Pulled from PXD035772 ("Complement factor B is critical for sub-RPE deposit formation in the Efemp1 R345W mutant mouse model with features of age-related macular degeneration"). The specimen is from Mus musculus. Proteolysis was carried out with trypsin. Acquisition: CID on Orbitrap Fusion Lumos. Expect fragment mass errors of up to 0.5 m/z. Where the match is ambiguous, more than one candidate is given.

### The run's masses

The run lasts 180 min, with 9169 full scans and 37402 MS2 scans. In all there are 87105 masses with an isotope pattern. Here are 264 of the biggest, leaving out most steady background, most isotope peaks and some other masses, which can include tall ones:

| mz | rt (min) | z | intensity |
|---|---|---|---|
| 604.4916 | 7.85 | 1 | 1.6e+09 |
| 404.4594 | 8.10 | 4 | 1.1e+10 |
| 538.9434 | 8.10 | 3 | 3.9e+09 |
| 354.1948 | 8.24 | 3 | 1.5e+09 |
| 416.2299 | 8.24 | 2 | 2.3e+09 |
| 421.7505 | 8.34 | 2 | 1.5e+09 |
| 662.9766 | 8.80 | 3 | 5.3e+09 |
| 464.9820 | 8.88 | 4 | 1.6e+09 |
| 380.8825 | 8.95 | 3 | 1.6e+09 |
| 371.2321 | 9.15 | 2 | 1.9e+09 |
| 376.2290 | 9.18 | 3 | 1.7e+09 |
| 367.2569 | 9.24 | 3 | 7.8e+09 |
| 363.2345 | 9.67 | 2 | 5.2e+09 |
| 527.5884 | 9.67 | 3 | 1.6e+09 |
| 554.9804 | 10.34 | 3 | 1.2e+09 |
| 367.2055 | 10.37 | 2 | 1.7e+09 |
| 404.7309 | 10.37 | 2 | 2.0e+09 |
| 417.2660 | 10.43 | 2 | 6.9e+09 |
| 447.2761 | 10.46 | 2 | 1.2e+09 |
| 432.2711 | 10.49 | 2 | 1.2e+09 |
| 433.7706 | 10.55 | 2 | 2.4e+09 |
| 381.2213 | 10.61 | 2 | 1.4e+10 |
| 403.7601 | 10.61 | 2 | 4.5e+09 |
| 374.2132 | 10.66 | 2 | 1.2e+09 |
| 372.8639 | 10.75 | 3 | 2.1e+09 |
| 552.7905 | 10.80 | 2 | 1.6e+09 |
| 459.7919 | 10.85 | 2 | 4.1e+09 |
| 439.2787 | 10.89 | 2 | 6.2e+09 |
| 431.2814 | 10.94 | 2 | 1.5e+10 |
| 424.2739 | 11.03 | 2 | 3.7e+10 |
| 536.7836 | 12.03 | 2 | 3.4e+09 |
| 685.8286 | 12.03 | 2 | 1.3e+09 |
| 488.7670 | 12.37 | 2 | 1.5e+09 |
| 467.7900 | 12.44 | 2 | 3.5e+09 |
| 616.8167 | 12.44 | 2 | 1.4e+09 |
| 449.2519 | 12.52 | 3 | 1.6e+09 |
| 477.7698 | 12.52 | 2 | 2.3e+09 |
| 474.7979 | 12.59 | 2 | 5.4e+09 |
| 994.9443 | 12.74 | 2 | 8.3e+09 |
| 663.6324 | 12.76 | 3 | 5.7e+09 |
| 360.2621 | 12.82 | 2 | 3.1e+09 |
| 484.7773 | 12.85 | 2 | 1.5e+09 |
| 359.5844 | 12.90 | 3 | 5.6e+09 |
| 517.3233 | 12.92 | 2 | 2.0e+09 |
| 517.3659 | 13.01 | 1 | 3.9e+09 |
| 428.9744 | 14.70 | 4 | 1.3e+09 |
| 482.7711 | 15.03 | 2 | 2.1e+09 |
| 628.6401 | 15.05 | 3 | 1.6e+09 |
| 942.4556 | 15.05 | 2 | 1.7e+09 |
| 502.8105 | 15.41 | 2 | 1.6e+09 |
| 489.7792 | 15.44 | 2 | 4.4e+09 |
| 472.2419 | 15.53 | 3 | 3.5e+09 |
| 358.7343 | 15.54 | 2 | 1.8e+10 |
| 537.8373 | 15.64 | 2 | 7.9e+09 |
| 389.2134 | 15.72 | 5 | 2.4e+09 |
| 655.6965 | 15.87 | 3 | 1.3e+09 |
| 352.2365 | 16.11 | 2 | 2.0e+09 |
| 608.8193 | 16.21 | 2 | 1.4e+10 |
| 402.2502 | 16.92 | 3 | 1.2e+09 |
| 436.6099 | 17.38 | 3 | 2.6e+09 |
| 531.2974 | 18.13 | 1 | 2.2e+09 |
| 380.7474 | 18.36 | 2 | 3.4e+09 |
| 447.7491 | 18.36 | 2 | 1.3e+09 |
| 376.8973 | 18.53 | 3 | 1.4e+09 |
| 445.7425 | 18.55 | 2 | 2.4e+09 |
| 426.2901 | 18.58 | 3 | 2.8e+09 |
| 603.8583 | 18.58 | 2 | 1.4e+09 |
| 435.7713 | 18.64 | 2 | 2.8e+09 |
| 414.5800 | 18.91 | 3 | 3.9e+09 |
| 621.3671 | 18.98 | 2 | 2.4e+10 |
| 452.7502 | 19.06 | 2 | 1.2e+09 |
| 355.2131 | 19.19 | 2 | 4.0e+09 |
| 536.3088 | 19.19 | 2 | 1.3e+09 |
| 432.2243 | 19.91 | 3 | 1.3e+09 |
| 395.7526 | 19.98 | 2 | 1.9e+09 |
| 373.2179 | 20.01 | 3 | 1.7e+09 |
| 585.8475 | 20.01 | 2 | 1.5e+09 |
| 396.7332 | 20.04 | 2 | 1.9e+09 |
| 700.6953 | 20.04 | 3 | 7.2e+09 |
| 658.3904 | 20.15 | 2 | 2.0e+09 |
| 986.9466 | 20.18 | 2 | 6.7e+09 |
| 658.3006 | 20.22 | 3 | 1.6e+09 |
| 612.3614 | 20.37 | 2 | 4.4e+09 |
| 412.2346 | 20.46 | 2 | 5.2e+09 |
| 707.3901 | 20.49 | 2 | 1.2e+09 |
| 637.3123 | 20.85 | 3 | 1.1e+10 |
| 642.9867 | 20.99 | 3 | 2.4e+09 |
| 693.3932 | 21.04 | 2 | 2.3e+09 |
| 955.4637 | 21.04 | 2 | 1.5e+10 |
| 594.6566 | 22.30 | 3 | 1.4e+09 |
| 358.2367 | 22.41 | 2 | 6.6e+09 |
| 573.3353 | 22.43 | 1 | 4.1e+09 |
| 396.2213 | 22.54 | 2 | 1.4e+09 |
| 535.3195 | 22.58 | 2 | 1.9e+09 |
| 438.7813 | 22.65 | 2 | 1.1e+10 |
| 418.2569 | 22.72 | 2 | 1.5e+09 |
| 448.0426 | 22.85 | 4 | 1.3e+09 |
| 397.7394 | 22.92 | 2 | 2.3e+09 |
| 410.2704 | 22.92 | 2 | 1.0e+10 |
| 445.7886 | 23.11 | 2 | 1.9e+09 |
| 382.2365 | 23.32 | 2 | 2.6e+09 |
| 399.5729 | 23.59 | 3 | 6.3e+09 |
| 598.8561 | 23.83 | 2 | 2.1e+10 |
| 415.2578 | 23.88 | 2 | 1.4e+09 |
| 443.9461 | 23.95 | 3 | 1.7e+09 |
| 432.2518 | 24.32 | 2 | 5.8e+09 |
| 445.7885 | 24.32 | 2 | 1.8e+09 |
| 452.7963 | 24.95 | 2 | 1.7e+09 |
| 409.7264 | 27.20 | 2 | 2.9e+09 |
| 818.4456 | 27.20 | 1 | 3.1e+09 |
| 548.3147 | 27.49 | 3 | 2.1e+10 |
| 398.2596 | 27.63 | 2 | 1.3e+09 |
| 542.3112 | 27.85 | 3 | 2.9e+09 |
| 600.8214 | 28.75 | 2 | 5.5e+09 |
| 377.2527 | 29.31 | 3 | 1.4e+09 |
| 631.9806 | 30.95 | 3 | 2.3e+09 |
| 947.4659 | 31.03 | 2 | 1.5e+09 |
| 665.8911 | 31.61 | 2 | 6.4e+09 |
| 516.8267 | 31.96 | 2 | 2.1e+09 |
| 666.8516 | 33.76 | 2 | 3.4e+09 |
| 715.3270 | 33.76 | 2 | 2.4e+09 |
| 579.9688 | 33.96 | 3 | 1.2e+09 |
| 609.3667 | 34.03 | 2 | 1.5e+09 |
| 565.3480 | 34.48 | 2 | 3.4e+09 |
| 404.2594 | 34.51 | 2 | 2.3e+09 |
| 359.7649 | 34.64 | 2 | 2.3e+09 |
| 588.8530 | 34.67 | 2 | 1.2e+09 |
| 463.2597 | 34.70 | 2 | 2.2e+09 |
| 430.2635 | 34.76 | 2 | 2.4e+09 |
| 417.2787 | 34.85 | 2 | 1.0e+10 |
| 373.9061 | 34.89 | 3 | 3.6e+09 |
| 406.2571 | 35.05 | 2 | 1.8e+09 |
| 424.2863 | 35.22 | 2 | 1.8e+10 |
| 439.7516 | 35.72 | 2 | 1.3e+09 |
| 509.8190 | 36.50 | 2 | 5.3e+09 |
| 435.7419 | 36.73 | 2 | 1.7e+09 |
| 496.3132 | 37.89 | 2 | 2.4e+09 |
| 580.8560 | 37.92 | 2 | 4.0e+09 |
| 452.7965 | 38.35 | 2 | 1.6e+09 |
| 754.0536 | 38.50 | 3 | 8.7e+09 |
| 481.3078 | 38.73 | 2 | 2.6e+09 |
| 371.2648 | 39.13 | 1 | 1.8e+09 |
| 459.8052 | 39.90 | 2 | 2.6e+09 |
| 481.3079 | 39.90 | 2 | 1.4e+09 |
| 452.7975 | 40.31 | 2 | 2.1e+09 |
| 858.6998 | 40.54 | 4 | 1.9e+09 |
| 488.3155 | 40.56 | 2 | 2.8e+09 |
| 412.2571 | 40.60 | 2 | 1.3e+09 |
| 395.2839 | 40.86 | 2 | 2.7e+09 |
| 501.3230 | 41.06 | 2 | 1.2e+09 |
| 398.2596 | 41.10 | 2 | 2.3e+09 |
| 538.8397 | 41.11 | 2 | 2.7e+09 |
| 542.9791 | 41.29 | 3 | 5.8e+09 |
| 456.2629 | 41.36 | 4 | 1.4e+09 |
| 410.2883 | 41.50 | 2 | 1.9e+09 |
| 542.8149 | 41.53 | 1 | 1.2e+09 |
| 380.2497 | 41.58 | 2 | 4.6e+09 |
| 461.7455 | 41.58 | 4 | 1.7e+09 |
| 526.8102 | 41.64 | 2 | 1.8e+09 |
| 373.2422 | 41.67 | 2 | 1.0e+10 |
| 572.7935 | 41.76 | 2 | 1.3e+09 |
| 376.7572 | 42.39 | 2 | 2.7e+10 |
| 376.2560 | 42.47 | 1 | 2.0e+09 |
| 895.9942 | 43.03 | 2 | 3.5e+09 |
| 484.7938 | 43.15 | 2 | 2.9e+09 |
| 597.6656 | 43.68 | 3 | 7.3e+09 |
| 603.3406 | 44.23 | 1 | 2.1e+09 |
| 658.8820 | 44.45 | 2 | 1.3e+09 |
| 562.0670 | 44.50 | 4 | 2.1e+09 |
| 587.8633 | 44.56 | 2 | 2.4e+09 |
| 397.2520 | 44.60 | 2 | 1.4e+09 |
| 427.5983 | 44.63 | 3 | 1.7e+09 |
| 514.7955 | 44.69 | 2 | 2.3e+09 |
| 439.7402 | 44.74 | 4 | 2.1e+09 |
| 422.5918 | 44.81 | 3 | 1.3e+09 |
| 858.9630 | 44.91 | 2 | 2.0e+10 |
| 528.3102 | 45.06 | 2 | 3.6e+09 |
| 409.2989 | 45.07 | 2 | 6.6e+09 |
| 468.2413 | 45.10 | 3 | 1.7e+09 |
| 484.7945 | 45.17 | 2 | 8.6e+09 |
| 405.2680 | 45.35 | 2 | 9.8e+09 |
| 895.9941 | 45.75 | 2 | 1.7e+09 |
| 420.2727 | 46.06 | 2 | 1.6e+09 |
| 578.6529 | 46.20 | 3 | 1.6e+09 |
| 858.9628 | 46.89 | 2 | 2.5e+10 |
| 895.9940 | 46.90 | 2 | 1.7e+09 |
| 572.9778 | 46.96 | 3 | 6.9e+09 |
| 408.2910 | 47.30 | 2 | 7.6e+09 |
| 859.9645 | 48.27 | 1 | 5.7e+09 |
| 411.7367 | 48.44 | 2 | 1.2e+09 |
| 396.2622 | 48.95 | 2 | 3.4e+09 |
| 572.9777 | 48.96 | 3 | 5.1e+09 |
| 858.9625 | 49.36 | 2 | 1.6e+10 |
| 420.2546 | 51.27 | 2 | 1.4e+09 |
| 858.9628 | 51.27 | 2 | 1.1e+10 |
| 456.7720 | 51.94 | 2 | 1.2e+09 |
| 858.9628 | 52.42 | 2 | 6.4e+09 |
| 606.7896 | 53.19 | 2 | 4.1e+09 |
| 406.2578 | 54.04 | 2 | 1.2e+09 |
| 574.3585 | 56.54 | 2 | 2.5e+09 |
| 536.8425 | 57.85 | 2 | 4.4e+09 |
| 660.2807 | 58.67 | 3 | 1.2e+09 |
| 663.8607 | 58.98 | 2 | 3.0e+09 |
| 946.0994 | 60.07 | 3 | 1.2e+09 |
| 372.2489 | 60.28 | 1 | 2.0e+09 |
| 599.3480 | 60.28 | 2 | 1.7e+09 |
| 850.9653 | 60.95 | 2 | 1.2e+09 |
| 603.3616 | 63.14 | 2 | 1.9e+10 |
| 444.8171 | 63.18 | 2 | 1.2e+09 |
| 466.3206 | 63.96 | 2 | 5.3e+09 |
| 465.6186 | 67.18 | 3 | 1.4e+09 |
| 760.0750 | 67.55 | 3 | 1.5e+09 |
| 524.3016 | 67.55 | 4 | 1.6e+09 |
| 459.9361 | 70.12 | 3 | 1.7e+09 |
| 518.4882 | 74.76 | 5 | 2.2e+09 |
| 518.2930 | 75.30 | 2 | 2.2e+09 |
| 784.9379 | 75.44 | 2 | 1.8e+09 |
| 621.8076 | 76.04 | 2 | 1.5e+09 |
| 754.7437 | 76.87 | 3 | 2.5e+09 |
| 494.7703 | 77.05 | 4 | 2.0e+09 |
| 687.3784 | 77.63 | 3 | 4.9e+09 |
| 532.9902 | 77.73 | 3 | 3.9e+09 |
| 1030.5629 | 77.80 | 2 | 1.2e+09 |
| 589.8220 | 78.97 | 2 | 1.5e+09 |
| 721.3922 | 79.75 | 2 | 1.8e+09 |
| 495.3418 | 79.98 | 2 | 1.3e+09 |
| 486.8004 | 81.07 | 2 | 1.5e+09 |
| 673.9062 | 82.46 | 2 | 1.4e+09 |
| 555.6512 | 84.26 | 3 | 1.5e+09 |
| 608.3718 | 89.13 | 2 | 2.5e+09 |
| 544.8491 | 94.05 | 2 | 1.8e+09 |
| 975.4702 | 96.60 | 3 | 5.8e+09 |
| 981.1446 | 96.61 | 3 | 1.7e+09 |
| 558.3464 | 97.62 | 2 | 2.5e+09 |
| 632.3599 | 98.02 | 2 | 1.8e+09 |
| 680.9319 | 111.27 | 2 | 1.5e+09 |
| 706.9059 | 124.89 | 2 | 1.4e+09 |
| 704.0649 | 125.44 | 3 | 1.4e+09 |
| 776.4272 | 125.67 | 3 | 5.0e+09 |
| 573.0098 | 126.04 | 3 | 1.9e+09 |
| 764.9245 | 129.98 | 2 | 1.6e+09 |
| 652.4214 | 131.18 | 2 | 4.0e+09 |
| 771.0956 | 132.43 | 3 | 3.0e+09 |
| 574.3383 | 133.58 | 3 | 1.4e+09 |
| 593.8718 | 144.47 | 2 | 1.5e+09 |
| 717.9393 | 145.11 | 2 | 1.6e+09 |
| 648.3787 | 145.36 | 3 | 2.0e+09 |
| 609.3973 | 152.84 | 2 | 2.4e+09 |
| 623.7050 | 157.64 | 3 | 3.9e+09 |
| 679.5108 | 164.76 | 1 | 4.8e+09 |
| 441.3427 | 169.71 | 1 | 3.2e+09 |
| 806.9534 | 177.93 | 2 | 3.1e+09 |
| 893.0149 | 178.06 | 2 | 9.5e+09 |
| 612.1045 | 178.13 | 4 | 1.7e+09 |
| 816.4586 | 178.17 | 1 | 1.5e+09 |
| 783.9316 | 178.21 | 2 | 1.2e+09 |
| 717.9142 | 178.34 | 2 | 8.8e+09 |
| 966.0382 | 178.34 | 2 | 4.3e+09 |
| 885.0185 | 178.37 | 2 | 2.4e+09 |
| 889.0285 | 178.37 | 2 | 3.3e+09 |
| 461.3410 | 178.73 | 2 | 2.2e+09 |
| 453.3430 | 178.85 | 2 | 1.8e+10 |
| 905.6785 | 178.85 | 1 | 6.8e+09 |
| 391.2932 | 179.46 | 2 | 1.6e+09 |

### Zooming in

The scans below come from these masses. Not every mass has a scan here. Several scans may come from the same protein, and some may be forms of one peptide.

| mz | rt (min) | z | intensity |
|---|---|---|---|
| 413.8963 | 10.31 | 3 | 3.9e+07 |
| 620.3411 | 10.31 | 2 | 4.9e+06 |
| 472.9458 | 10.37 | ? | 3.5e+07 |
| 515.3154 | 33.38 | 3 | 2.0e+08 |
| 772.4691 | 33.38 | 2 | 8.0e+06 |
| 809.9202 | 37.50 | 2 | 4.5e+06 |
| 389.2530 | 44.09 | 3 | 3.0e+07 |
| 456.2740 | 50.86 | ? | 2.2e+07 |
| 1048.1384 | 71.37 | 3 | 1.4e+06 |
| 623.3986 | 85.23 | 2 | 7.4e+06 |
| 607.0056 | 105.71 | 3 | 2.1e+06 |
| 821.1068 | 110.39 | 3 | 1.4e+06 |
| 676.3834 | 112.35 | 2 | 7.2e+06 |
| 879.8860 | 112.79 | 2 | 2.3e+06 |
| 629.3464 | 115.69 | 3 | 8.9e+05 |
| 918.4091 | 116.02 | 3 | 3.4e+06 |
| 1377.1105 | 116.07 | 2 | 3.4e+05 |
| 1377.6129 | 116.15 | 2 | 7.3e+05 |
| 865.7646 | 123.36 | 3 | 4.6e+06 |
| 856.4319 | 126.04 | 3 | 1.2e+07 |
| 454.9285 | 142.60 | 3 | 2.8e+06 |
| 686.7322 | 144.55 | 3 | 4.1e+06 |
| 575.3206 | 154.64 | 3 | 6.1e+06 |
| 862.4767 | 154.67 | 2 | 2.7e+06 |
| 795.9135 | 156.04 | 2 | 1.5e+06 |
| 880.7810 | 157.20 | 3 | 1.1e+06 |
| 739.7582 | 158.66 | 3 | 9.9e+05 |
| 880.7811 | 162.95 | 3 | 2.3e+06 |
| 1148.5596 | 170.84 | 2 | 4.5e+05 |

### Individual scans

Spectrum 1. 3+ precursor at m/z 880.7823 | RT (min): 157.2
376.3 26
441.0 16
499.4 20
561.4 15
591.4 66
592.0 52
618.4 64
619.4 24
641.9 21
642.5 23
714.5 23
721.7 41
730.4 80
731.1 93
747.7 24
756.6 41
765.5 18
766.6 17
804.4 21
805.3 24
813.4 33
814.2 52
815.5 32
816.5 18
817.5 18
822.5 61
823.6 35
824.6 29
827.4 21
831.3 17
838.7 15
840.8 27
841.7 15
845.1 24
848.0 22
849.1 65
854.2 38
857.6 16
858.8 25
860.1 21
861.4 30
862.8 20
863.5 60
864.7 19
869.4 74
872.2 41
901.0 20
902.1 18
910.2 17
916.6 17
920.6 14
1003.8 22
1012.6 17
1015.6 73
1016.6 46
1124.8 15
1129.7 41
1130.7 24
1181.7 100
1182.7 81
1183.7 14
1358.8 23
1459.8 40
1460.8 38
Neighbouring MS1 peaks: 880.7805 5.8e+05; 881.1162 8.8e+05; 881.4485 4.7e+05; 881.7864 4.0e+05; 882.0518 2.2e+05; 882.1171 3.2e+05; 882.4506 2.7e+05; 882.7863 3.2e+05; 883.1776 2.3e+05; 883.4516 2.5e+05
Peak labels: 1181.7 = y9, 1182.7 = y9 M+1, 730.4 = b13 2+, 1015.6 = b9, 591.4 = y9 2+, 618.4 = y4, 822.5 = y6, 1016.6 = b9 M+1, 756.6 = y12 2+, 721.7 = b13-H2O 2+, 1129.7 = b10, 1459.8 = b13, 1460.8 = b13 M+1, 823.6 = y6 M+1, 813.4 = y13 2+, 815.5 = b7, 376.3 = y1, 1130.7 = b10 M+1, 619.4 = y4 M+1, 714.5 = b6, 1358.8 = b12, 827.4 = b15-H2O 2+, 641.9 = y10 2+, 804.4 = y13-H2O 2+ or y6-H2O, 901.0 = b16-H2O 2+, 816.5 = b7 M+1, 765.5 = y5, 916.6 = b8, 910.2 = b16 2+, 561.4 = y3
Potential peptides:
1. (tmt)-IGGDAATTVNNN(deam)TPDFGFGGQK(tmt) (low, 45%)
2. (tmt)-IGGDAATTVNN(deam)NTPDFGFGGQK(tmt) (very low, 30%)
3. (tmt)-IGGDAATTVN(deam)NNTPDFGFGGQK(tmt) (very low, 25%)
Same sequence; the site is what is uncertain.
Protein: Far upstream element-binding protein 2 (Khsrp, Q3U0V1)

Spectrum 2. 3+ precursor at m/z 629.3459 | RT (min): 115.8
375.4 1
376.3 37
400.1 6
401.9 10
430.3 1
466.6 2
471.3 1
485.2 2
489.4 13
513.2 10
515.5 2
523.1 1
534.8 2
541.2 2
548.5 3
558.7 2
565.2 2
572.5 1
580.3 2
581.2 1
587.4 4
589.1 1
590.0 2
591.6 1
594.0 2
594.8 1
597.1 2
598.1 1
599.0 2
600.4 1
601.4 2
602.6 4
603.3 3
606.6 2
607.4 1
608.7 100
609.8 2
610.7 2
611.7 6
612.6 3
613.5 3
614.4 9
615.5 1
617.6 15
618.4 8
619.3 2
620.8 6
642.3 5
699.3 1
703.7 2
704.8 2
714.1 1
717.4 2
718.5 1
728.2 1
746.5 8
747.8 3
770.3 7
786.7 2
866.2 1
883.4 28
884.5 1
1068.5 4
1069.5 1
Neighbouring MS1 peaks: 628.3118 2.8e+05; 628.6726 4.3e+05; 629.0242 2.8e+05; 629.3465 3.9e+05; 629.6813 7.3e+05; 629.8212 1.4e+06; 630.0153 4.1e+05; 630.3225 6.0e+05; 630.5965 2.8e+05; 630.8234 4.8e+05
Peak labels: -
Potential peptides: none found

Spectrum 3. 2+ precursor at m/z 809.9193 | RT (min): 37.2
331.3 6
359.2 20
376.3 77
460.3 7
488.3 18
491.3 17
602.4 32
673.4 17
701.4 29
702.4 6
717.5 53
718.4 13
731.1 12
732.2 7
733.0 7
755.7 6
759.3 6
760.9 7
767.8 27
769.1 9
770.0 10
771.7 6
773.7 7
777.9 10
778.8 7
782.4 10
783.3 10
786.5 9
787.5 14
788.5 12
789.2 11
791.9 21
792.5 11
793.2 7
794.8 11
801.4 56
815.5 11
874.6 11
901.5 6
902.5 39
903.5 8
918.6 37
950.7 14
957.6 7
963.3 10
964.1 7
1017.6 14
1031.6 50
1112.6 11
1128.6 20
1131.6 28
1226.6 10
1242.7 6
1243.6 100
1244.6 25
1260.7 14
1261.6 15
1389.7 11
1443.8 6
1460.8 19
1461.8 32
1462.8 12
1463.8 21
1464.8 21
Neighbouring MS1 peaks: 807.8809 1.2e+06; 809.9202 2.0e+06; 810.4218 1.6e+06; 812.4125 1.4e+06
Peak labels: 1243.6 = b9, 376.3 = y1, 717.5 = y4, 902.5 = b6, 918.6 = y6, 602.4 = b3, 701.4 = b4, 1131.6 = y8, 1244.6 = b9 M+1, 359.2 = b1, 1128.6 = b8, 488.3 = b2, 491.3 = y2, 673.4 = a4, 1017.6 = y7, 1260.7 = y9, 787.5 = y5-NH3 or a5, 718.4 = y4 M+1, 815.5 = b5, 1226.6 = b9-NH3, 786.5 = y5-H2O, 903.5 = b6 M+1, 460.3 = a2, 702.4 = b4 M+1, 901.5 = y6-NH3, 331.3 = a1, 1242.7 = y9-H2O
Potential peptides:
1. (tmt)-EENVNSPEDK(tmt) (very high, 99%)
Protein: Transcriptional regulator ATRX (Atrx, Q61687)

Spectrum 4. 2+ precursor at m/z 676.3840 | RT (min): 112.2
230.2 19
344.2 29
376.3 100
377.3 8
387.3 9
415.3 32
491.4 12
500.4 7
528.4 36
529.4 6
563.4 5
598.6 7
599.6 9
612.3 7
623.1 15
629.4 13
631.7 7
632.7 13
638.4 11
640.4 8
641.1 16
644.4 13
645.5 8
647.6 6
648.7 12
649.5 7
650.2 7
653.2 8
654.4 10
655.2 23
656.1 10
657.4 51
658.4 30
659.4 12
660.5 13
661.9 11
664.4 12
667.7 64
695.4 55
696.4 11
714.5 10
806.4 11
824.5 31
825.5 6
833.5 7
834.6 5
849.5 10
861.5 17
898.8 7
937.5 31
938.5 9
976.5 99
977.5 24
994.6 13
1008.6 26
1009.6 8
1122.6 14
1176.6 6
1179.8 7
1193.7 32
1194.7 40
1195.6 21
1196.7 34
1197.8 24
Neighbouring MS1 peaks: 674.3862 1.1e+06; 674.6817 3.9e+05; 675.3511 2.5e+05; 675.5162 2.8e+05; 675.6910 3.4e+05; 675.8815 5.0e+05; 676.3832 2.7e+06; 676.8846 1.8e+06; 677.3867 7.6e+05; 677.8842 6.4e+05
Peak labels: 376.3 = y1, 976.5 = b7, 667.7 = p-H2O 2+, 695.4 = y4, 657.4 = b4, 528.4 = b3, 415.3 = b2, 937.5 = y6, 824.5 = y5, 344.2 = b1, 1008.6 = y7, 977.5 = b7 M+1, 861.5 = b6, 629.4 = a4, 491.4 = y2, 806.4 = y5-H2O, 638.4 = y3, 714.5 = b5, 938.5 = y6 M+1, 387.3 = a2, 377.3 = y1 M+1, 1009.6 = y7 M+1, 640.4 = b4-NH3, 500.4 = a3, 833.5 = a6, 529.4 = b3 M+1, 825.5 = y5 M+1
Potential peptides:
1. (tmt)-NALEGFDK(tmt) (very high, 99%)
Protein: L-dopachrome tautomerase (Dct, P29812)

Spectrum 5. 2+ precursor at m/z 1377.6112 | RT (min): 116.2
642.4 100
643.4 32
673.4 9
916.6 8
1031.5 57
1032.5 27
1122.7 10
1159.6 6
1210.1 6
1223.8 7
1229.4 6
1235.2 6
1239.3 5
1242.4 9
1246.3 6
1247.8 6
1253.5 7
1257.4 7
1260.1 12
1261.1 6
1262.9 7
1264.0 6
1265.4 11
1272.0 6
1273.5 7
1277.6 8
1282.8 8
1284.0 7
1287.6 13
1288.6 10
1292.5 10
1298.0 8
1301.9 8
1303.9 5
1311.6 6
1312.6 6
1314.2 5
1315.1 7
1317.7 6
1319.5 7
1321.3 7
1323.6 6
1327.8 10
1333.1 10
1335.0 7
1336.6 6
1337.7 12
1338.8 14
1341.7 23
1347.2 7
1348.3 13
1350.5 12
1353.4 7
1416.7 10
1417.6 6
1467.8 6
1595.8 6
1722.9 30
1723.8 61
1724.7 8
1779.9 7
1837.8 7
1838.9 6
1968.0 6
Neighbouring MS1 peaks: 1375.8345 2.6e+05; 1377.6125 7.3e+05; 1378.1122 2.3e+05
Peak labels: 642.4 = y5, 1031.5 = b7, 643.4 = y5 M+1, 1722.9 = y15, 1032.5 = b7 M+1, 1287.6 = b10, 1337.7 = y11, 1288.6 = b10 M+1, 1122.7 = y9, 1416.7 = b11, 673.4 = b4, 916.6 = b6, 1223.8 = y10, 1417.6 = b11 M+1, 1159.6 = b9
Potential peptides:
1. (tmt)-DQAENEDGAQENTFSMDPQLER with an M+1 precursor (high, 85%)
2. (tmt)-DQAENEDGAQEN(deam)TFSMDPQLER (very low, 5%)
The extra dalton could be deamidation or an isotope peak.
Protein: Dynamin-2 (Dnm2, P39054)

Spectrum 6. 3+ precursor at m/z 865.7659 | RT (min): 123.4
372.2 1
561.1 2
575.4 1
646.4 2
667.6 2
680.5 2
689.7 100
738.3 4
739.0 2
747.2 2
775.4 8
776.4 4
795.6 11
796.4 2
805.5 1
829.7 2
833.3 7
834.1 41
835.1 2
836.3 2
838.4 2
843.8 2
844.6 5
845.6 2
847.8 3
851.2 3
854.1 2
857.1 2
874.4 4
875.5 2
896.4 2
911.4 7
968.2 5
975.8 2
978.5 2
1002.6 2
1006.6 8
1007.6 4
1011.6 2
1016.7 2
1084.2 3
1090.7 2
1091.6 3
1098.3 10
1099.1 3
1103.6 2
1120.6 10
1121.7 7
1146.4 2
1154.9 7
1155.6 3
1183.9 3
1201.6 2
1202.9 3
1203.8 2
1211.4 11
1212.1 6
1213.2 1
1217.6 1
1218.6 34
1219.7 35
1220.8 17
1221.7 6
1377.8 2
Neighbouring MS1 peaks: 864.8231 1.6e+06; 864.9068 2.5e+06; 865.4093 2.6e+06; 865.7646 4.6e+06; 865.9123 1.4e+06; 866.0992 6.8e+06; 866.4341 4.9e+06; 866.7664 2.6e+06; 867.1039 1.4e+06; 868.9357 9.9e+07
Peak labels: 689.7 = y11 2+, 1218.6 = b9, 1211.4 = b19 2+, 1120.6 = y9, 1098.3 = b17 2+, 775.4 = b5, 1006.6 = y8-NH3, 1121.7 = y9 M+1, 968.2 = b15 2+, 1007.6 = y8-NH3 M+1, 874.4 = b6, 776.4 = b5 M+1, 1002.6 = b7, 875.5 = b6 M+1, 1377.8 = y11
Potential peptides:
1. (tmt)-GQC(cam)AEVQTDTRPW(diox)SGPYILR (high, 90%)
Protein: L-dopachrome tautomerase (Dct, P29812)

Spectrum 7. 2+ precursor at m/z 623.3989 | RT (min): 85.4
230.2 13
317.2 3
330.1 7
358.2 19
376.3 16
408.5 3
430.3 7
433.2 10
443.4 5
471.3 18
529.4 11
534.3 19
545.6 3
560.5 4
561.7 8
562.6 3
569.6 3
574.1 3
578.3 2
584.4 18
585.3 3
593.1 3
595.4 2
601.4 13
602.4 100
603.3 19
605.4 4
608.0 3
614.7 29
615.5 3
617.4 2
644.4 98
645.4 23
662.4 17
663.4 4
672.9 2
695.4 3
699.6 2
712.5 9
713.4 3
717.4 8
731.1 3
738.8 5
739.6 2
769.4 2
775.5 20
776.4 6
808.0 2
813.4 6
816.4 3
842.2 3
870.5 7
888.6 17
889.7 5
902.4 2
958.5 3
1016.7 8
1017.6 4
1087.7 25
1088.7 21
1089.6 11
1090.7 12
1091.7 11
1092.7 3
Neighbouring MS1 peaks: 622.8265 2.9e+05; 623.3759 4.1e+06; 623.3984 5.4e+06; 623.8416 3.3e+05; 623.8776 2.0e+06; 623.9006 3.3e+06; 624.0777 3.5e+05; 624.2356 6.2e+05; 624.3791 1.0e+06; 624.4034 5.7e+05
Peak labels: 644.4 = y4-H2O, 614.7 = p-H2O 2+, 775.5 = y5, 358.2 = b1, 534.3 = y3, 471.3 = b2, 584.4 = b3, 888.6 = y6, 662.4 = y4, 376.3 = y1, 433.2 = y2, 712.5 = b4, 330.1 = a1, 813.4 = b5, 776.4 = y5 M+1, 443.4 = a2, 889.7 = y6 M+1, 663.4 = y4 M+1, 585.3 = b3 M+1, 695.4 = b4-NH3, 713.4 = b4 M+1
Potential peptides:
1. (tmt)-QLLQTGK(tmt) (very high, 99%)
Protein: Laminin subunit gamma-2 (Lamc2, Q61092)

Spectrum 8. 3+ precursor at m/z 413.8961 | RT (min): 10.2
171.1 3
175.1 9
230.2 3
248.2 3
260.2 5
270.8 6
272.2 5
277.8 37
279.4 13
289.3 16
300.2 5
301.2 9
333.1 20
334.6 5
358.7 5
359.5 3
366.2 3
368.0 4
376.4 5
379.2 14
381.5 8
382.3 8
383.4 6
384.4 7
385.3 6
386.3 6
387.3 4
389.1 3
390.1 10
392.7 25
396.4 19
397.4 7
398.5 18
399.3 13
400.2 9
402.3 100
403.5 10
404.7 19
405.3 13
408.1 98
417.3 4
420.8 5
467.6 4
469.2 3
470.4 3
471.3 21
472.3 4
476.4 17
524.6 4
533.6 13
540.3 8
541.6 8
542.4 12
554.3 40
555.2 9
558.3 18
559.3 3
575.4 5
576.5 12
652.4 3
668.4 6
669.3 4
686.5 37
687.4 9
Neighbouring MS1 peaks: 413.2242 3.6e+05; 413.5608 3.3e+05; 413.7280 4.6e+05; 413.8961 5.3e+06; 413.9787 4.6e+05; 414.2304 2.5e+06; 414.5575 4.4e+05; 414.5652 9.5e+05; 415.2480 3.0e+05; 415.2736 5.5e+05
Peak labels: 408.1 = p-H2O 3+, 554.3 = y4, 277.8 = y4 2+, 686.5 = b5, 471.3 = b3, 558.3 = b4, 476.4 = b7 2+, 289.3 = y2, 533.6 = b8 2+, 301.2 = b1, 687.4 = b5 M+1, 555.2 = y4 M+1, 175.1 = y1, 540.3 = b4-H2O, 668.4 = b5-H2O, 386.3 = a2, 417.3 = y3, 472.3 = b3 M+1, 559.3 = b4 M+1
Potential peptides:
1. (tmt)-ALGSQHQNR (very high, 99%)
Protein: Laminin subunit gamma-2 (Lamc2, Q61092)

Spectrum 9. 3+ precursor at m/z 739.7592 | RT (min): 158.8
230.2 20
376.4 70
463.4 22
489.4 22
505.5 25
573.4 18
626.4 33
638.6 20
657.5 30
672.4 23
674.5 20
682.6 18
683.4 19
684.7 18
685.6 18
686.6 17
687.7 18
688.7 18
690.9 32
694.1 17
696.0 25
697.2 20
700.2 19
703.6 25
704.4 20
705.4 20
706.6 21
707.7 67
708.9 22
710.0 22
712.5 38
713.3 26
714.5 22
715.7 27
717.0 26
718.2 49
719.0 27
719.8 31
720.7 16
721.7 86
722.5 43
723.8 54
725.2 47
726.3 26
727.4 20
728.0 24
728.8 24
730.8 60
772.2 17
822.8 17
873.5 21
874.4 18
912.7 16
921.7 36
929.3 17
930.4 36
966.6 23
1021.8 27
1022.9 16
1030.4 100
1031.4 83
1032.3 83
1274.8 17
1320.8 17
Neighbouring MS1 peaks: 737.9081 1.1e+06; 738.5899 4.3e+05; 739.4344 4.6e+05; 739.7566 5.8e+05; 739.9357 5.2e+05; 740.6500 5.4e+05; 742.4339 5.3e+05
Peak labels: 376.4 = y1, 930.4 = y11 2+, 921.7 = b11 2+, 626.4 = y6 2+, 690.9 = y7 2+, 505.5 = y4 2+, 966.6 = b6, 873.5 = y10 2+, 674.5 = b4, 573.4 = b3, 912.7 = b11-H2O 2+
Potential peptides:
1. (tmt)-ELTTYEIEEFK(tmt)K(tmt) (high, 90%)
Protein: Opioid growth factor receptor-like protein 1 (Ogfrl1, Q8VE52)

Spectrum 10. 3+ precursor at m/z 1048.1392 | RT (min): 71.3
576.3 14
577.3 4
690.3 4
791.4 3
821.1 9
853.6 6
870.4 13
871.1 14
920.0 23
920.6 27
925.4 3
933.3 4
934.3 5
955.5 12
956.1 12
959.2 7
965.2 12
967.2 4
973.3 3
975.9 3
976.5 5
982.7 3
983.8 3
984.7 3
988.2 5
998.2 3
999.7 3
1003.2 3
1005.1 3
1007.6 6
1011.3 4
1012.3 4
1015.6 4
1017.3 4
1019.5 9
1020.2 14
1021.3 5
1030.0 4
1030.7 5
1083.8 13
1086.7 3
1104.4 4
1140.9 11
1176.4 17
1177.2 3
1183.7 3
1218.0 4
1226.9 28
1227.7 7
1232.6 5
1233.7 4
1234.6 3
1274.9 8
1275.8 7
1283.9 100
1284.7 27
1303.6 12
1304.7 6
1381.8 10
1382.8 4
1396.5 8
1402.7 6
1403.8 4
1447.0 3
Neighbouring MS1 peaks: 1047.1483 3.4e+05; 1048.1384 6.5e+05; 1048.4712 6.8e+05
Peak labels: 1283.9 = b22 2+, 1226.9 = b21 2+, 920.0 = y18 2+ or b15 2+, 1176.4 = b20 2+, 576.3 = y6, 870.4 = b14 2+, 1083.8 = b18 2+, 955.5 = b16 2+, 1303.6 = y13 or b10, 1140.9 = b19 2+, 821.1 = b13 2+, 1019.5 = b17 2+ or y20-H2O 2+, 1396.5 = b24 2+, 1402.7 = y14, 1232.6 = y12, 976.5 = y10, 1015.6 = b7, 1233.7 = y12 M+1, 1403.8 = y14 M+1, 1104.4 = y11, 690.3 = y7, 577.3 = y6 M+1, 791.4 = y8
Potential peptides:
1. (tmt)-DSENPENAGC(cam)HAEVVAQQNATNPQTSSG with an M+1 precursor (moderate, 65%)
2. (tmt)-DSENPENAGC(cam)HAEVVAQQN(deam)ATNPQTSSG (very low, 10%)
3. (tmt)-DSENPENAGC(cam)HAEVVAQ(deam)QNATNPQTSSG (very low, 10%)
4. (tmt)-DSENPENAGC(cam)HAEVVAQQ(deam)NATNPQTSSG (very low, 10%)
The extra dalton could be deamidation or an isotope peak.
Protein: Opioid growth factor receptor-like protein 1 (Ogfrl1, Q8VE52)

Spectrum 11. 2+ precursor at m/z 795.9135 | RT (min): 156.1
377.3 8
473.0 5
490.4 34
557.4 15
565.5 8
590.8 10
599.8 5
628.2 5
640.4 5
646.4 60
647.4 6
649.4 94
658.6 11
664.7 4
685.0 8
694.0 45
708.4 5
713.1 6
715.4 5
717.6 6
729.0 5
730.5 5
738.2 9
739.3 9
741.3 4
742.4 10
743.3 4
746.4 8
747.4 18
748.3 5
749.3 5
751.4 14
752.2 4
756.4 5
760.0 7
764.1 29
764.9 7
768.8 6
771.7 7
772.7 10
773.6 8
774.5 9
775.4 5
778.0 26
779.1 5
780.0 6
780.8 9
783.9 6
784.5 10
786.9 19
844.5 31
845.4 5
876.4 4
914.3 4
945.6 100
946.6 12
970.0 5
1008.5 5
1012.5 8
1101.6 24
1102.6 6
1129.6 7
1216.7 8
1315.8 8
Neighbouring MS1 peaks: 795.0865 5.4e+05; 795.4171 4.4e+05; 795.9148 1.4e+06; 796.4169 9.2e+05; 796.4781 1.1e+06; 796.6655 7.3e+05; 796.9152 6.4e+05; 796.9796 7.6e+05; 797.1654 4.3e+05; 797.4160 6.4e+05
Peak labels: 945.6 = b6, 646.4 = y7, 490.4 = b2, 844.5 = b5, 1101.6 = y11, 786.9 = p-H2O 2+, 747.4 = y8, 946.6 = b6 M+1, 1216.7 = b9, 377.3 = b1, 1315.8 = b10, 1129.6 = b8, 1102.6 = y11 M+1, 647.4 = y7 M+1, 748.3 = y8 M+1, 845.4 = b5 M+1, 715.4 = b4, 876.4 = y9
Potential peptides:
1. (tmt)-FLPQETPSSVADA (very high, 99%)
Protein: Patatin-like phospholipase domain-containing protein 6 (Pnpla6, Q3TRM4)

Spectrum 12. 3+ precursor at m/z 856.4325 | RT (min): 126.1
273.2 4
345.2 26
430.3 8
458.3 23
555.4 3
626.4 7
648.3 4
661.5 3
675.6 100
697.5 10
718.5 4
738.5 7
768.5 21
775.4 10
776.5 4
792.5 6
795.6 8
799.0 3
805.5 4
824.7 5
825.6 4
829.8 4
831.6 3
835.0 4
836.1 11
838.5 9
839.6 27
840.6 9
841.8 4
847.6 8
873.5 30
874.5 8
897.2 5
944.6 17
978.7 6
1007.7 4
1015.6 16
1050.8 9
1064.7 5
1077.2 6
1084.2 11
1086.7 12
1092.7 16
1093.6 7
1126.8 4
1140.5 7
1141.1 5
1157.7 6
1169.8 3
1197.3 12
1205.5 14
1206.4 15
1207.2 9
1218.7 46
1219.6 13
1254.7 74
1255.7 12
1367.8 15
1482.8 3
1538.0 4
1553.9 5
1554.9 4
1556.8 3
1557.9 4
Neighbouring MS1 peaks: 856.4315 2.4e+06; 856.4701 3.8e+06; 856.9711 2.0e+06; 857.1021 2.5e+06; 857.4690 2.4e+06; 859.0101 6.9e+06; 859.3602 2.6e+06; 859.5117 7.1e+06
Relative to scan 6, this peptide measures about 28.00 Da lighter. Shared peaks include scan 6's b5 and b9. Moved by the same mass, divided by the ion's charge: that scan's b17 2+ to 1084.2, b19 2+ to 1197.3, y9 to 1092.7, y11 2+ to 675.6.
Peak labels: 675.6 = y11 2+, 1218.7 = b9, 1092.7 = y9, 1219.6 = b9 M+1, 1197.3 = b19 2+, 1086.7 = b8-NH3, 1084.2 = b17 2+, 775.4 = b5, 838.5 = y14-H2O 2+, 847.6 = y14 2+, 1093.6 = y9 M+1, 738.5 = b11 2+, 1077.2 = y18 2+, 978.7 = y8-NH3, 897.2 = y15 2+, 805.5 = y7, 718.5 = y6, 776.5 = b5 M+1, 661.5 = y5
Potential peptides:
1. (tmt)-GQC(cam)AEVQTDTRPW(kyn)SGPYILR (high, 85%)
2. anything else (very low, 15%)
Protein: L-dopachrome tautomerase (Dct, P29812)

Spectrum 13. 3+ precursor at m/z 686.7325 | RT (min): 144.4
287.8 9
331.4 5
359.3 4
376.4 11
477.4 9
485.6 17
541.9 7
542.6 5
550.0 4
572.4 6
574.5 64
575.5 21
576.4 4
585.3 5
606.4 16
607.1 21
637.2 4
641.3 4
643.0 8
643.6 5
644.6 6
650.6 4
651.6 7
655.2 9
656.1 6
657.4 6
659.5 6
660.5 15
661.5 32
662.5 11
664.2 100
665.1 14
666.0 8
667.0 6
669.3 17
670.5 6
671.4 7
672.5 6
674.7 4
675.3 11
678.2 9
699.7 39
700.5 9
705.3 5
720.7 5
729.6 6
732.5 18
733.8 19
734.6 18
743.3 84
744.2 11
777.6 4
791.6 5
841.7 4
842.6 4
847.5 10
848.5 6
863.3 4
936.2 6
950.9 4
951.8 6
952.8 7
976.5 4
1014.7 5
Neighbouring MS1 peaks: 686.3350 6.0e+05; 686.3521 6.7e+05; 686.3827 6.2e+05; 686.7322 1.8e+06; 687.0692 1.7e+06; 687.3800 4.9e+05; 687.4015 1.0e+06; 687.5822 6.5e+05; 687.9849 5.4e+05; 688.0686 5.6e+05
Peak labels: 664.2 = b9 2+, 743.3 = b11 2+, 574.5 = y3, 699.7 = b10 2+, 661.5 = y4, 575.5 = y3 M+1, 732.5 = y5, 485.6 = b6 2+, 606.4 = b8 2+, 376.4 = y1, 662.5 = y4 M+1, 847.5 = y6, 287.8 = y3 2+, 477.4 = y2, 541.9 = b7 2+, 848.5 = y6 M+1, 791.6 = b12 2+, 976.5 = y7
Potential peptides:
1. (tmt)-LREVIEIEDASPTK(tmt) (very high, 99%)
Protein: Transcriptional regulator ATRX (Atrx, Q61687)

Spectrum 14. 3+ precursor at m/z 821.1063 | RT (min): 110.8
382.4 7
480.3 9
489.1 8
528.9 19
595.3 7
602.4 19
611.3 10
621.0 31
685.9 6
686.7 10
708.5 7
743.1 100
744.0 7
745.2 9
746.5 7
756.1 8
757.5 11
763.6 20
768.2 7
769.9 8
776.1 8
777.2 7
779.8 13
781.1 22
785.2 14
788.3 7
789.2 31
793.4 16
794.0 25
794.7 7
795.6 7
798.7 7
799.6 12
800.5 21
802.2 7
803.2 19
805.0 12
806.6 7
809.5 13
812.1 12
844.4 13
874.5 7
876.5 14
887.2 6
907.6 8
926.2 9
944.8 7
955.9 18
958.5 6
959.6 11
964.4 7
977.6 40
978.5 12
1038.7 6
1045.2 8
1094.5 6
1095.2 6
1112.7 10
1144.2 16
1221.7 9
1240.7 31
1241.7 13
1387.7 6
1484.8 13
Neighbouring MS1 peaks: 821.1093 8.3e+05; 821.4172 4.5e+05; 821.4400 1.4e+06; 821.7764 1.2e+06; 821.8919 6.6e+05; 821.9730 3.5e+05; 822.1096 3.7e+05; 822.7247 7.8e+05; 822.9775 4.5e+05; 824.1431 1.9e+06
Peak labels: 743.1 = y13 2+, 977.6 = b7, 1240.7 = y11, 621.0 = y11 2+, 800.5 = b13-H2O 2+, 763.6 = b5, 793.4 = y14 2+, 1144.2 = b19 2+, 876.5 = b6, 1484.8 = y13, 1241.7 = y11 M+1, 809.5 = b13 2+, 844.4 = y7, 978.5 = b7 M+1, 757.5 = y6, 959.6 = b7-H2O, 611.3 = b9 2+ or y5-H2O, 1221.7 = b9, 926.2 = y17-H2O 2+, 1045.2 = b17 2+, 382.4 = b5 2+, 1387.7 = y12
Potential peptides:
1. (tmt)-HPEAVLTPM(ox)PEGLSQQQVVR (very high, 99%)
Protein: Rho guanine nucleotide exchange factor 10 (Arhgef10, Q8C033)

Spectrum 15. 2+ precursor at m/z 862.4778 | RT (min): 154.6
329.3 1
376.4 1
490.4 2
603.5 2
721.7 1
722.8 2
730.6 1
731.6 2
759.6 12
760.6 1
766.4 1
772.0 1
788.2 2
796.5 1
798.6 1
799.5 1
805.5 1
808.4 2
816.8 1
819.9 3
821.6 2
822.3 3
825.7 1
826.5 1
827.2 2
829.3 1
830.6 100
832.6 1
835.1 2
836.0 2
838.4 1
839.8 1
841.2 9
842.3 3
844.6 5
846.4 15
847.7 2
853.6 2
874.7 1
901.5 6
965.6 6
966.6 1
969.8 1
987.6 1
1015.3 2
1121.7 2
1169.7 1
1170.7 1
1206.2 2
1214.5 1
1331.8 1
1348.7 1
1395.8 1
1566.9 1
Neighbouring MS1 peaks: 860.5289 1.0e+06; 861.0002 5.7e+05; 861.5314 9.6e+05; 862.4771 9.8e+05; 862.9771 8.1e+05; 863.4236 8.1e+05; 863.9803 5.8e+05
Peak labels: 759.6 = y5, 965.6 = b6, 853.6 = p-H2O 2+, 603.5 = y3, 490.4 = y2, 760.6 = y5 M+1, 966.6 = b6 M+1, 376.4 = y1
Potential peptides:
1. (tmt)-VC(cam)M(ox)TLDGVLNK(tmt) (high, 90%)
Protein: L-dopachrome tautomerase (Dct, P29812)

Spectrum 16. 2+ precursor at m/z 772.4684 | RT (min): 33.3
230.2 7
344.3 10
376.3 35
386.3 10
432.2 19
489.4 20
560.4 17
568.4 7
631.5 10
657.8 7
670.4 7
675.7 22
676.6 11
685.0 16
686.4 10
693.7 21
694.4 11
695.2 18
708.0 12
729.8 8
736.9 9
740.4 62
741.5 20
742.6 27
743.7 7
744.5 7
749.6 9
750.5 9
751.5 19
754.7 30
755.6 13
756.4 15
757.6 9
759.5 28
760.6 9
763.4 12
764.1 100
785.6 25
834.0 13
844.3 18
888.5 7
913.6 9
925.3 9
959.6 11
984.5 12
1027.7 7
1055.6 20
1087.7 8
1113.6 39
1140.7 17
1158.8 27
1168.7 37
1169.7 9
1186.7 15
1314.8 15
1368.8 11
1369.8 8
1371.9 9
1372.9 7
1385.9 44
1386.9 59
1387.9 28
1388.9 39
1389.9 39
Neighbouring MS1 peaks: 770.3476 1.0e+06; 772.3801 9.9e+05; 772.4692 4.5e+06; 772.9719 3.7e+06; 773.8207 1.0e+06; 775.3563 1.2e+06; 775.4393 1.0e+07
Peak labels: 1168.7 = b9, 376.3 = y1, 759.5 = y5, 1158.8 = y9, 785.6 = b5, 1055.6 = b8, 489.4 = y2, 560.4 = y3, 1140.7 = y9-H2O or a9, 984.5 = b7, 763.4 = p-H2O 2+, 959.6 = y7, 386.3 = b1, 631.5 = y4, 913.6 = b6, 760.6 = y5 M+1, 1169.7 = b9 M+1, 1087.7 = y8, 1027.7 = a8, 888.5 = y6, 568.4 = b3-NH3
Potential peptides:
1. (tmt)-RAQAEQAALK(tmt) (very high, 99%)
Protein: Plectin (Plec, Q9QXS1)

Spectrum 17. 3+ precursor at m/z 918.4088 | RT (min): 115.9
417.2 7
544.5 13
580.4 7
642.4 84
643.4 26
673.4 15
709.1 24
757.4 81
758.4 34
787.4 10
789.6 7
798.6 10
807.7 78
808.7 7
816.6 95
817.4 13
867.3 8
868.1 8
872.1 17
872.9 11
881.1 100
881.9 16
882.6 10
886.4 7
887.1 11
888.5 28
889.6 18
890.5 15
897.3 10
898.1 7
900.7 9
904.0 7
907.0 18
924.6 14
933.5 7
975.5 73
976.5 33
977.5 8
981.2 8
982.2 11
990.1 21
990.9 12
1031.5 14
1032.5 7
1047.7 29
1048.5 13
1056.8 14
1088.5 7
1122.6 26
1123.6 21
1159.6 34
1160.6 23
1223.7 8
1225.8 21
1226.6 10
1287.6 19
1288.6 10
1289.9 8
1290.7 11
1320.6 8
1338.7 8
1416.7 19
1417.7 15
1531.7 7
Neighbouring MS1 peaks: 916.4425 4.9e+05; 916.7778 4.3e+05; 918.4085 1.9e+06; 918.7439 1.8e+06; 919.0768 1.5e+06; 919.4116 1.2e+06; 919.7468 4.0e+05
Peak labels: 881.1 = b14-H2O 2+, 816.6 = b13 2+, 642.4 = y5, 757.4 = y6, 807.7 = b13-H2O 2+, 975.5 = y8, 1159.6 = b9, 758.4 = y6 M+1, 976.5 = y8 M+1, 888.5 = y7, 643.4 = y5 M+1, 1122.6 = y9, 709.1 = b11 2+, 1160.6 = b9 M+1, 1123.6 = y9 M+1, 1225.8 = b20 2+, 990.1 = b16-H2O 2+, 1287.6 = b10, 1416.7 = b11, 889.6 = y7 M+1, 1417.7 = b11 M+1, 673.4 = b4, 924.6 = b15-H2O 2+, 1031.5 = b7, 1056.8 = b17 2+, 1288.6 = b10 M+1, 787.4 = b5, 1320.6 = y11-NH3, 1223.7 = y10, 1032.5 = b7 M+1, 933.5 = b15 2+, 417.2 = y3, 580.4 = b9 2+, 1088.5 = b8
Potential peptides:
1. (tmt)-DQAENEDGAQENTFSMDPQLER (very high, 99%)
Protein: Dynamin-2 (Dnm2, P39054)

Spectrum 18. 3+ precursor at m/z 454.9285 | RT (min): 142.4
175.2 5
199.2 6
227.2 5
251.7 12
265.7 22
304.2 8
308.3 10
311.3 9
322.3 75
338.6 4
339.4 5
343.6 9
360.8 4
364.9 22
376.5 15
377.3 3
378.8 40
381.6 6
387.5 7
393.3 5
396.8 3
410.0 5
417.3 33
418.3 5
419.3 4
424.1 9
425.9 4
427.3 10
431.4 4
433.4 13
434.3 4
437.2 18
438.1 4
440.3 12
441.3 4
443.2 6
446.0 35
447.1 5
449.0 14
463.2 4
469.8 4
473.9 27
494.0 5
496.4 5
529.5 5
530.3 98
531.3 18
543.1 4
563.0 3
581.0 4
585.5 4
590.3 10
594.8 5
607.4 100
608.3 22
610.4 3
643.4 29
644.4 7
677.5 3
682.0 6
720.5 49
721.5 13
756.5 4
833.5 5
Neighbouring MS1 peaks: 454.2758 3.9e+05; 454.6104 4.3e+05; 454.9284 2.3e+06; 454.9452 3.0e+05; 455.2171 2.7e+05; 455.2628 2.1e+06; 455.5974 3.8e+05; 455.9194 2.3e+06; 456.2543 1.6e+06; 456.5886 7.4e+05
Peak labels: 607.4 = y4, 530.3 = b2 or b6 2+, 322.3 = b3 2+, 720.5 = y5, 378.8 = b4 2+, 417.3 = y3, 643.4 = b3, 473.9 = b5 2+, 608.3 = y4 M+1, 265.7 = b2 2+, 449.0 = p-H2O 3+, 721.5 = y5 M+1, 590.3 = y4-NH3, 304.2 = y2, 644.4 = b3 M+1, 393.3 = b1, 833.5 = y6, 418.3 = y3 M+1, 175.2 = y1, 756.5 = b4, 360.8 = y5 2+
Potential peptides:
1. (tmt)-YHLLW(kyn)LER (high, 90%)
Protein: L-dopachrome tautomerase (Dct, P29812)

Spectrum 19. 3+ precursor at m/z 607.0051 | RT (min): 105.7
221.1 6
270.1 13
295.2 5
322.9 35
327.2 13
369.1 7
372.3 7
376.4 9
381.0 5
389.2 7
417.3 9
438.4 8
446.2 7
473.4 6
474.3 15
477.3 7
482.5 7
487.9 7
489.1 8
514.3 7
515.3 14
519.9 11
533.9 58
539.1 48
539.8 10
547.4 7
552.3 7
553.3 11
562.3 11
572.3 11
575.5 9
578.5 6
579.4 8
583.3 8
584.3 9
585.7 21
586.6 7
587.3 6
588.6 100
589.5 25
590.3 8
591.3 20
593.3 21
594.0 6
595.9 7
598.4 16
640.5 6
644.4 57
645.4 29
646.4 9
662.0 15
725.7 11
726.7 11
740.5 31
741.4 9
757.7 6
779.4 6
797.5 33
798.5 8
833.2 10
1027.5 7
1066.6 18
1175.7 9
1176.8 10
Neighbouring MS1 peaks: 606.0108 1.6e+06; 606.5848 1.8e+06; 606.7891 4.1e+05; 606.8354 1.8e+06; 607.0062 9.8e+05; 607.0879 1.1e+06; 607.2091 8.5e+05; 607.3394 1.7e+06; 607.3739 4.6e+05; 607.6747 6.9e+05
Peak labels: 588.6 = b8 2+, 533.9 = y8-H2O 2+, 644.4 = y4, 539.1 = b7 2+, 322.9 = y4 2+, 645.4 = y4 M+1, 1175.7 = b8, 376.4 = y1, 579.4 = b8-H2O 2+, 482.5 = b6 2+, 372.3 = y5 2+, 547.4 = y3, 473.4 = b6-H2O 2+
Potential peptides:
1. (tmt)-QTEM(ox)VELVPNGK(tmt) (high, 90%)
Protein: Sodium-coupled neutral amino acid transporter 3 (Slc38a3, Q9DCP2)

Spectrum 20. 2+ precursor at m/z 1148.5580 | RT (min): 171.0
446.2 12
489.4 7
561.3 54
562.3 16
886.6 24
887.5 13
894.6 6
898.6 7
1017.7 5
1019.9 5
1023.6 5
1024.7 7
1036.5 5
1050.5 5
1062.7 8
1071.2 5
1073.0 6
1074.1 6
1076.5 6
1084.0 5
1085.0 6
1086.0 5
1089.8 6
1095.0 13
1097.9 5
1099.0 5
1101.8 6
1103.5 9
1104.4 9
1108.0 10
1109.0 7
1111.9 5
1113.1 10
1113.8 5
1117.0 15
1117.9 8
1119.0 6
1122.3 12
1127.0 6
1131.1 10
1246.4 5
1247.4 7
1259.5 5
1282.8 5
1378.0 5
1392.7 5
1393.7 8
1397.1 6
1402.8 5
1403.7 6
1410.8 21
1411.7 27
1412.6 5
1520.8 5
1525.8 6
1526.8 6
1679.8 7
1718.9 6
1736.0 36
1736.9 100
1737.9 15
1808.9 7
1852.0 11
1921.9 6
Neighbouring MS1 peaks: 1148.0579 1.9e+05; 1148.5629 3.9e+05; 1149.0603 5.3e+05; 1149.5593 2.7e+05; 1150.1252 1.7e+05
Peak labels: 561.3 = b3, 1736.0 = y12, 886.6 = b6, 1410.8 = y9, 562.3 = b3 M+1, 887.5 = b6 M+1, 446.2 = b2, 1393.7 = y9-NH3, 489.4 = y2, 1526.8 = y10 M+1, 1718.9 = y12-NH3, 894.6 = y5, 1525.8 = y10, 1023.6 = y6, 1402.8 = b10, 1392.7 = y9-H2O
Potential peptides:
1. (tmt)-TDDPIDEEEEFEELK(tmt) (very high, 99%)
Protein: PH-interacting protein (Phip, Q8VDD9)

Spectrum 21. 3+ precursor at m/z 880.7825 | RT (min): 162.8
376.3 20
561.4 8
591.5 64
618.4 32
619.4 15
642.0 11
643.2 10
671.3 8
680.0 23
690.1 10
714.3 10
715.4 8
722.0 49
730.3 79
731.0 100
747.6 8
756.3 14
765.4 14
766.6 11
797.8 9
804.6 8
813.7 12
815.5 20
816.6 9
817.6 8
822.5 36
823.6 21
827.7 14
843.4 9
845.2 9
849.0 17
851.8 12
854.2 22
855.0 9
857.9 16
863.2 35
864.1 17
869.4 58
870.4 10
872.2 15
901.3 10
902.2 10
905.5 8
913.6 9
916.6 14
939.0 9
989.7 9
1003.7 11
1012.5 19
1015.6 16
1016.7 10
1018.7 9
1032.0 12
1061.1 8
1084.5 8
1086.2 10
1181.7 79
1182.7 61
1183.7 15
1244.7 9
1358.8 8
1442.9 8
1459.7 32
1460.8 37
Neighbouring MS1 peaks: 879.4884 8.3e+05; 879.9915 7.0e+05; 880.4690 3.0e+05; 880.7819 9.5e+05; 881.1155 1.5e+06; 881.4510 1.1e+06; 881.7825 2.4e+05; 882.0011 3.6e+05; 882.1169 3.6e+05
Peak labels: 730.3 = b13 2+, 1181.7 = y9, 591.5 = y9 2+, 1182.7 = y9 M+1, 822.5 = y6, 863.2 = y14 2+, 1459.7 = b13, 618.4 = y4, 680.0 = b12 2+, 823.6 = y6 M+1, 376.3 = y1, 815.5 = b7, 1012.5 = b18 2+, 1015.6 = b9, 619.4 = y4 M+1, 916.6 = b8, 756.3 = y12 2+, 765.4 = y5, 813.7 = y13 2+, 642.0 = y10 2+, 714.3 = b6, 1016.7 = b9 M+1, 690.1 = y11-H2O 2+, 816.6 = b7 M+1, 1244.7 = b11, 913.6 = y15 2+, 804.6 = y13-H2O 2+ or y6-H2O, 561.4 = y3, 1358.8 = b12, 1084.5 = y8
Potential peptides:
1. (tmt)-IGGDAATTVNN(deam)NTPDFGFGGQK(tmt) (low, 55%)
2. (tmt)-IGGDAATTVN(deam)NNTPDFGFGGQK(tmt) (very low, 25%)
3. (tmt)-IGGDAATTVNNN(deam)TPDFGFGGQK(tmt) (very low, 20%)
Same sequence; the site is what is uncertain.
Protein: Far upstream element-binding protein 2 (Khsrp, Q3U0V1)

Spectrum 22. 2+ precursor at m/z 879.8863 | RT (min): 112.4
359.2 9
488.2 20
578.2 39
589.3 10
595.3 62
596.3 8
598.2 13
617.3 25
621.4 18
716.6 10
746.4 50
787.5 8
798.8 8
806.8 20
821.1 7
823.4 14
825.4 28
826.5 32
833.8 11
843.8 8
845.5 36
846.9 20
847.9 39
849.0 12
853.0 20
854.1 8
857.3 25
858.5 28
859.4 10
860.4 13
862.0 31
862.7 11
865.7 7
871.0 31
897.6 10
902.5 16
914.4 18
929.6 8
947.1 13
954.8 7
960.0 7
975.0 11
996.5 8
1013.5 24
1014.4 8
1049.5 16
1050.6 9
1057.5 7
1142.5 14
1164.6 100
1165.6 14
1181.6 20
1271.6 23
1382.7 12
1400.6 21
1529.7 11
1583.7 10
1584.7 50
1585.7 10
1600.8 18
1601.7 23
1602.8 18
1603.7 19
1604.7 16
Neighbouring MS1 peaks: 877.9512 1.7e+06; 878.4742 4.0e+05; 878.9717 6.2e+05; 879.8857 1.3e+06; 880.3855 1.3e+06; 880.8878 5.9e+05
Peak labels: 1164.6 = b8, 595.3 = y4, 1584.7 = b11, 746.4 = b4, 578.2 = y4-NH3, 845.5 = b5, 871.0 = p-H2O 2+, 857.3 = y6, 617.3 = b3, 1013.5 = y8, 1271.6 = y10, 1400.6 = y11, 488.2 = b2, 914.4 = y7, 902.5 = b6, 1049.5 = b7, 1142.5 = y9, 1165.6 = b8 M+1, 1382.7 = b9, 1585.7 = b11 M+1, 589.3 = a3, 1050.6 = b7 M+1, 359.2 = b1, 1014.4 = y8 M+1, 596.3 = y4 M+1, 996.5 = y8-NH3
Potential peptides:
1. (tmt)-EEEEVGFDW(diox)SDR (high, 90%)
Protein: Plectin (Plec, Q9QXS1)

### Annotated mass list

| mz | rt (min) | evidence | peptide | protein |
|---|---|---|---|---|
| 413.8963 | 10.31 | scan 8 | (tmt)-ALGSQHQNR | Lamc2 |
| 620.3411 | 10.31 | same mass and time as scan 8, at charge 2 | (tmt)-ALGSQHQNR | Lamc2 |
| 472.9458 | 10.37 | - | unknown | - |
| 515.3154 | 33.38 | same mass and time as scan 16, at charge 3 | (tmt)-RAQAEQAALK(tmt) | Plec |
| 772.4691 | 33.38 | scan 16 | (tmt)-RAQAEQAALK(tmt) | Plec |
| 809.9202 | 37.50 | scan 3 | (tmt)-EENVNSPEDK(tmt) | Atrx |
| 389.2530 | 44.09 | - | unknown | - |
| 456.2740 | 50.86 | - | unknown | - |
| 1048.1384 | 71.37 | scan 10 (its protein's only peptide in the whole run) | (tmt)-DSENPENAGC(cam)HAEVVAQQNATNPQTSSG with an M+1 precursor (uncertain) | Ogfrl1 (rests on one peptide) |
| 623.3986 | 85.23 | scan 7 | (tmt)-QLLQTGK(tmt) | Lamc2 |
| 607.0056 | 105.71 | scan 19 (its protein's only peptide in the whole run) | (tmt)-QTEM(ox)VELVPNGK(tmt) | Slc38a3 (rests on one peptide) |
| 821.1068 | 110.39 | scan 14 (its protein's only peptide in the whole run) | (tmt)-HPEAVLTPM(ox)PEGLSQQQVVR | Arhgef10 (rests on one peptide) |
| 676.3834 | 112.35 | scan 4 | (tmt)-NALEGFDK(tmt) | Dct |
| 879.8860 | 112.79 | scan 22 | (tmt)-EEEEVGFDW(diox)SDR | Plec |
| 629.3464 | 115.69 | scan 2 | unknown | - |
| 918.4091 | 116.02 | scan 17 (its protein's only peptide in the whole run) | (tmt)-DQAENEDGAQENTFSMDPQLER | Dnm2 (rests on one peptide) |
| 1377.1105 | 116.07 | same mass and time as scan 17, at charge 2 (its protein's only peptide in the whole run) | (tmt)-DQAENEDGAQENTFSMDPQLER | Dnm2 (rests on one peptide) |
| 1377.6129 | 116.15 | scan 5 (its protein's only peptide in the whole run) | (tmt)-DQAENEDGAQENTFSMDPQLER with an M+1 precursor | Dnm2 (rests on one peptide) |
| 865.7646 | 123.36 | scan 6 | (tmt)-GQC(cam)AEVQTDTRPW(diox)SGPYILR | Dct |
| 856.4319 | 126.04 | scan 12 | (tmt)-GQC(cam)AEVQTDTRPW(kyn)SGPYILR | Dct |
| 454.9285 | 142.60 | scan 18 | (tmt)-YHLLW(kyn)LER | Dct |
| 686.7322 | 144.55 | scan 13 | (tmt)-LREVIEIEDASPTK(tmt) | Atrx |
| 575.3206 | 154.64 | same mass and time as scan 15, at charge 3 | (tmt)-VC(cam)M(ox)TLDGVLNK(tmt) | Dct |
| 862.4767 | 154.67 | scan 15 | (tmt)-VC(cam)M(ox)TLDGVLNK(tmt) | Dct |
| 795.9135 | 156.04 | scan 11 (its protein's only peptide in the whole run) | (tmt)-FLPQETPSSVADA | Pnpla6 (rests on one peptide) |
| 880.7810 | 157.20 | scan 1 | (tmt)-IGGDAATTVNNN(deam)TPDFGFGGQK(tmt) (site uncertain) | Khsrp |
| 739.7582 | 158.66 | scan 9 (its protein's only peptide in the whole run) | (tmt)-ELTTYEIEEFK(tmt)K(tmt) | Ogfrl1 (rests on one peptide) |
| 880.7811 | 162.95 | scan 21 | (tmt)-IGGDAATTVNN(deam)NTPDFGFGGQK(tmt) (site uncertain) | Khsrp |
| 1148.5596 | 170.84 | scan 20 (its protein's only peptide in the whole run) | (tmt)-TDDPIDEEEEFEELK(tmt) | Phip (rests on one peptide) |

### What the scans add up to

- Scans 3 and 13: 2 peptides of Transcriptional regulator ATRX (Atrx, Q61687). These scans cover residues 907-916 and 1502-1515 of its 2476 residues.
- Scans 4, 6, 12, 15 and 18: 4 peptides of L-dopachrome tautomerase (Dct, P29812). These scans cover residues 28-38, 59-78, 222-229 and 349-356 of its 517 residues.
- Scans 7 and 8: 2 peptides of Laminin subunit gamma-2 (Lamc2, Q61092). These scans cover residues 709-717 and 907-913 of its 1191 residues.
- Scans 9 and 10: 2 peptides of Opioid growth factor receptor-like protein 1 (Ogfrl1, Q8VE52). These scans cover residues 176-187 and 437-464 of its 464 residues.
- Scans 16 and 22: 2 peptides of Plectin (Plec, Q9QXS1). These scans cover residues 781-792 and 2294-2303 of its 4691 residues.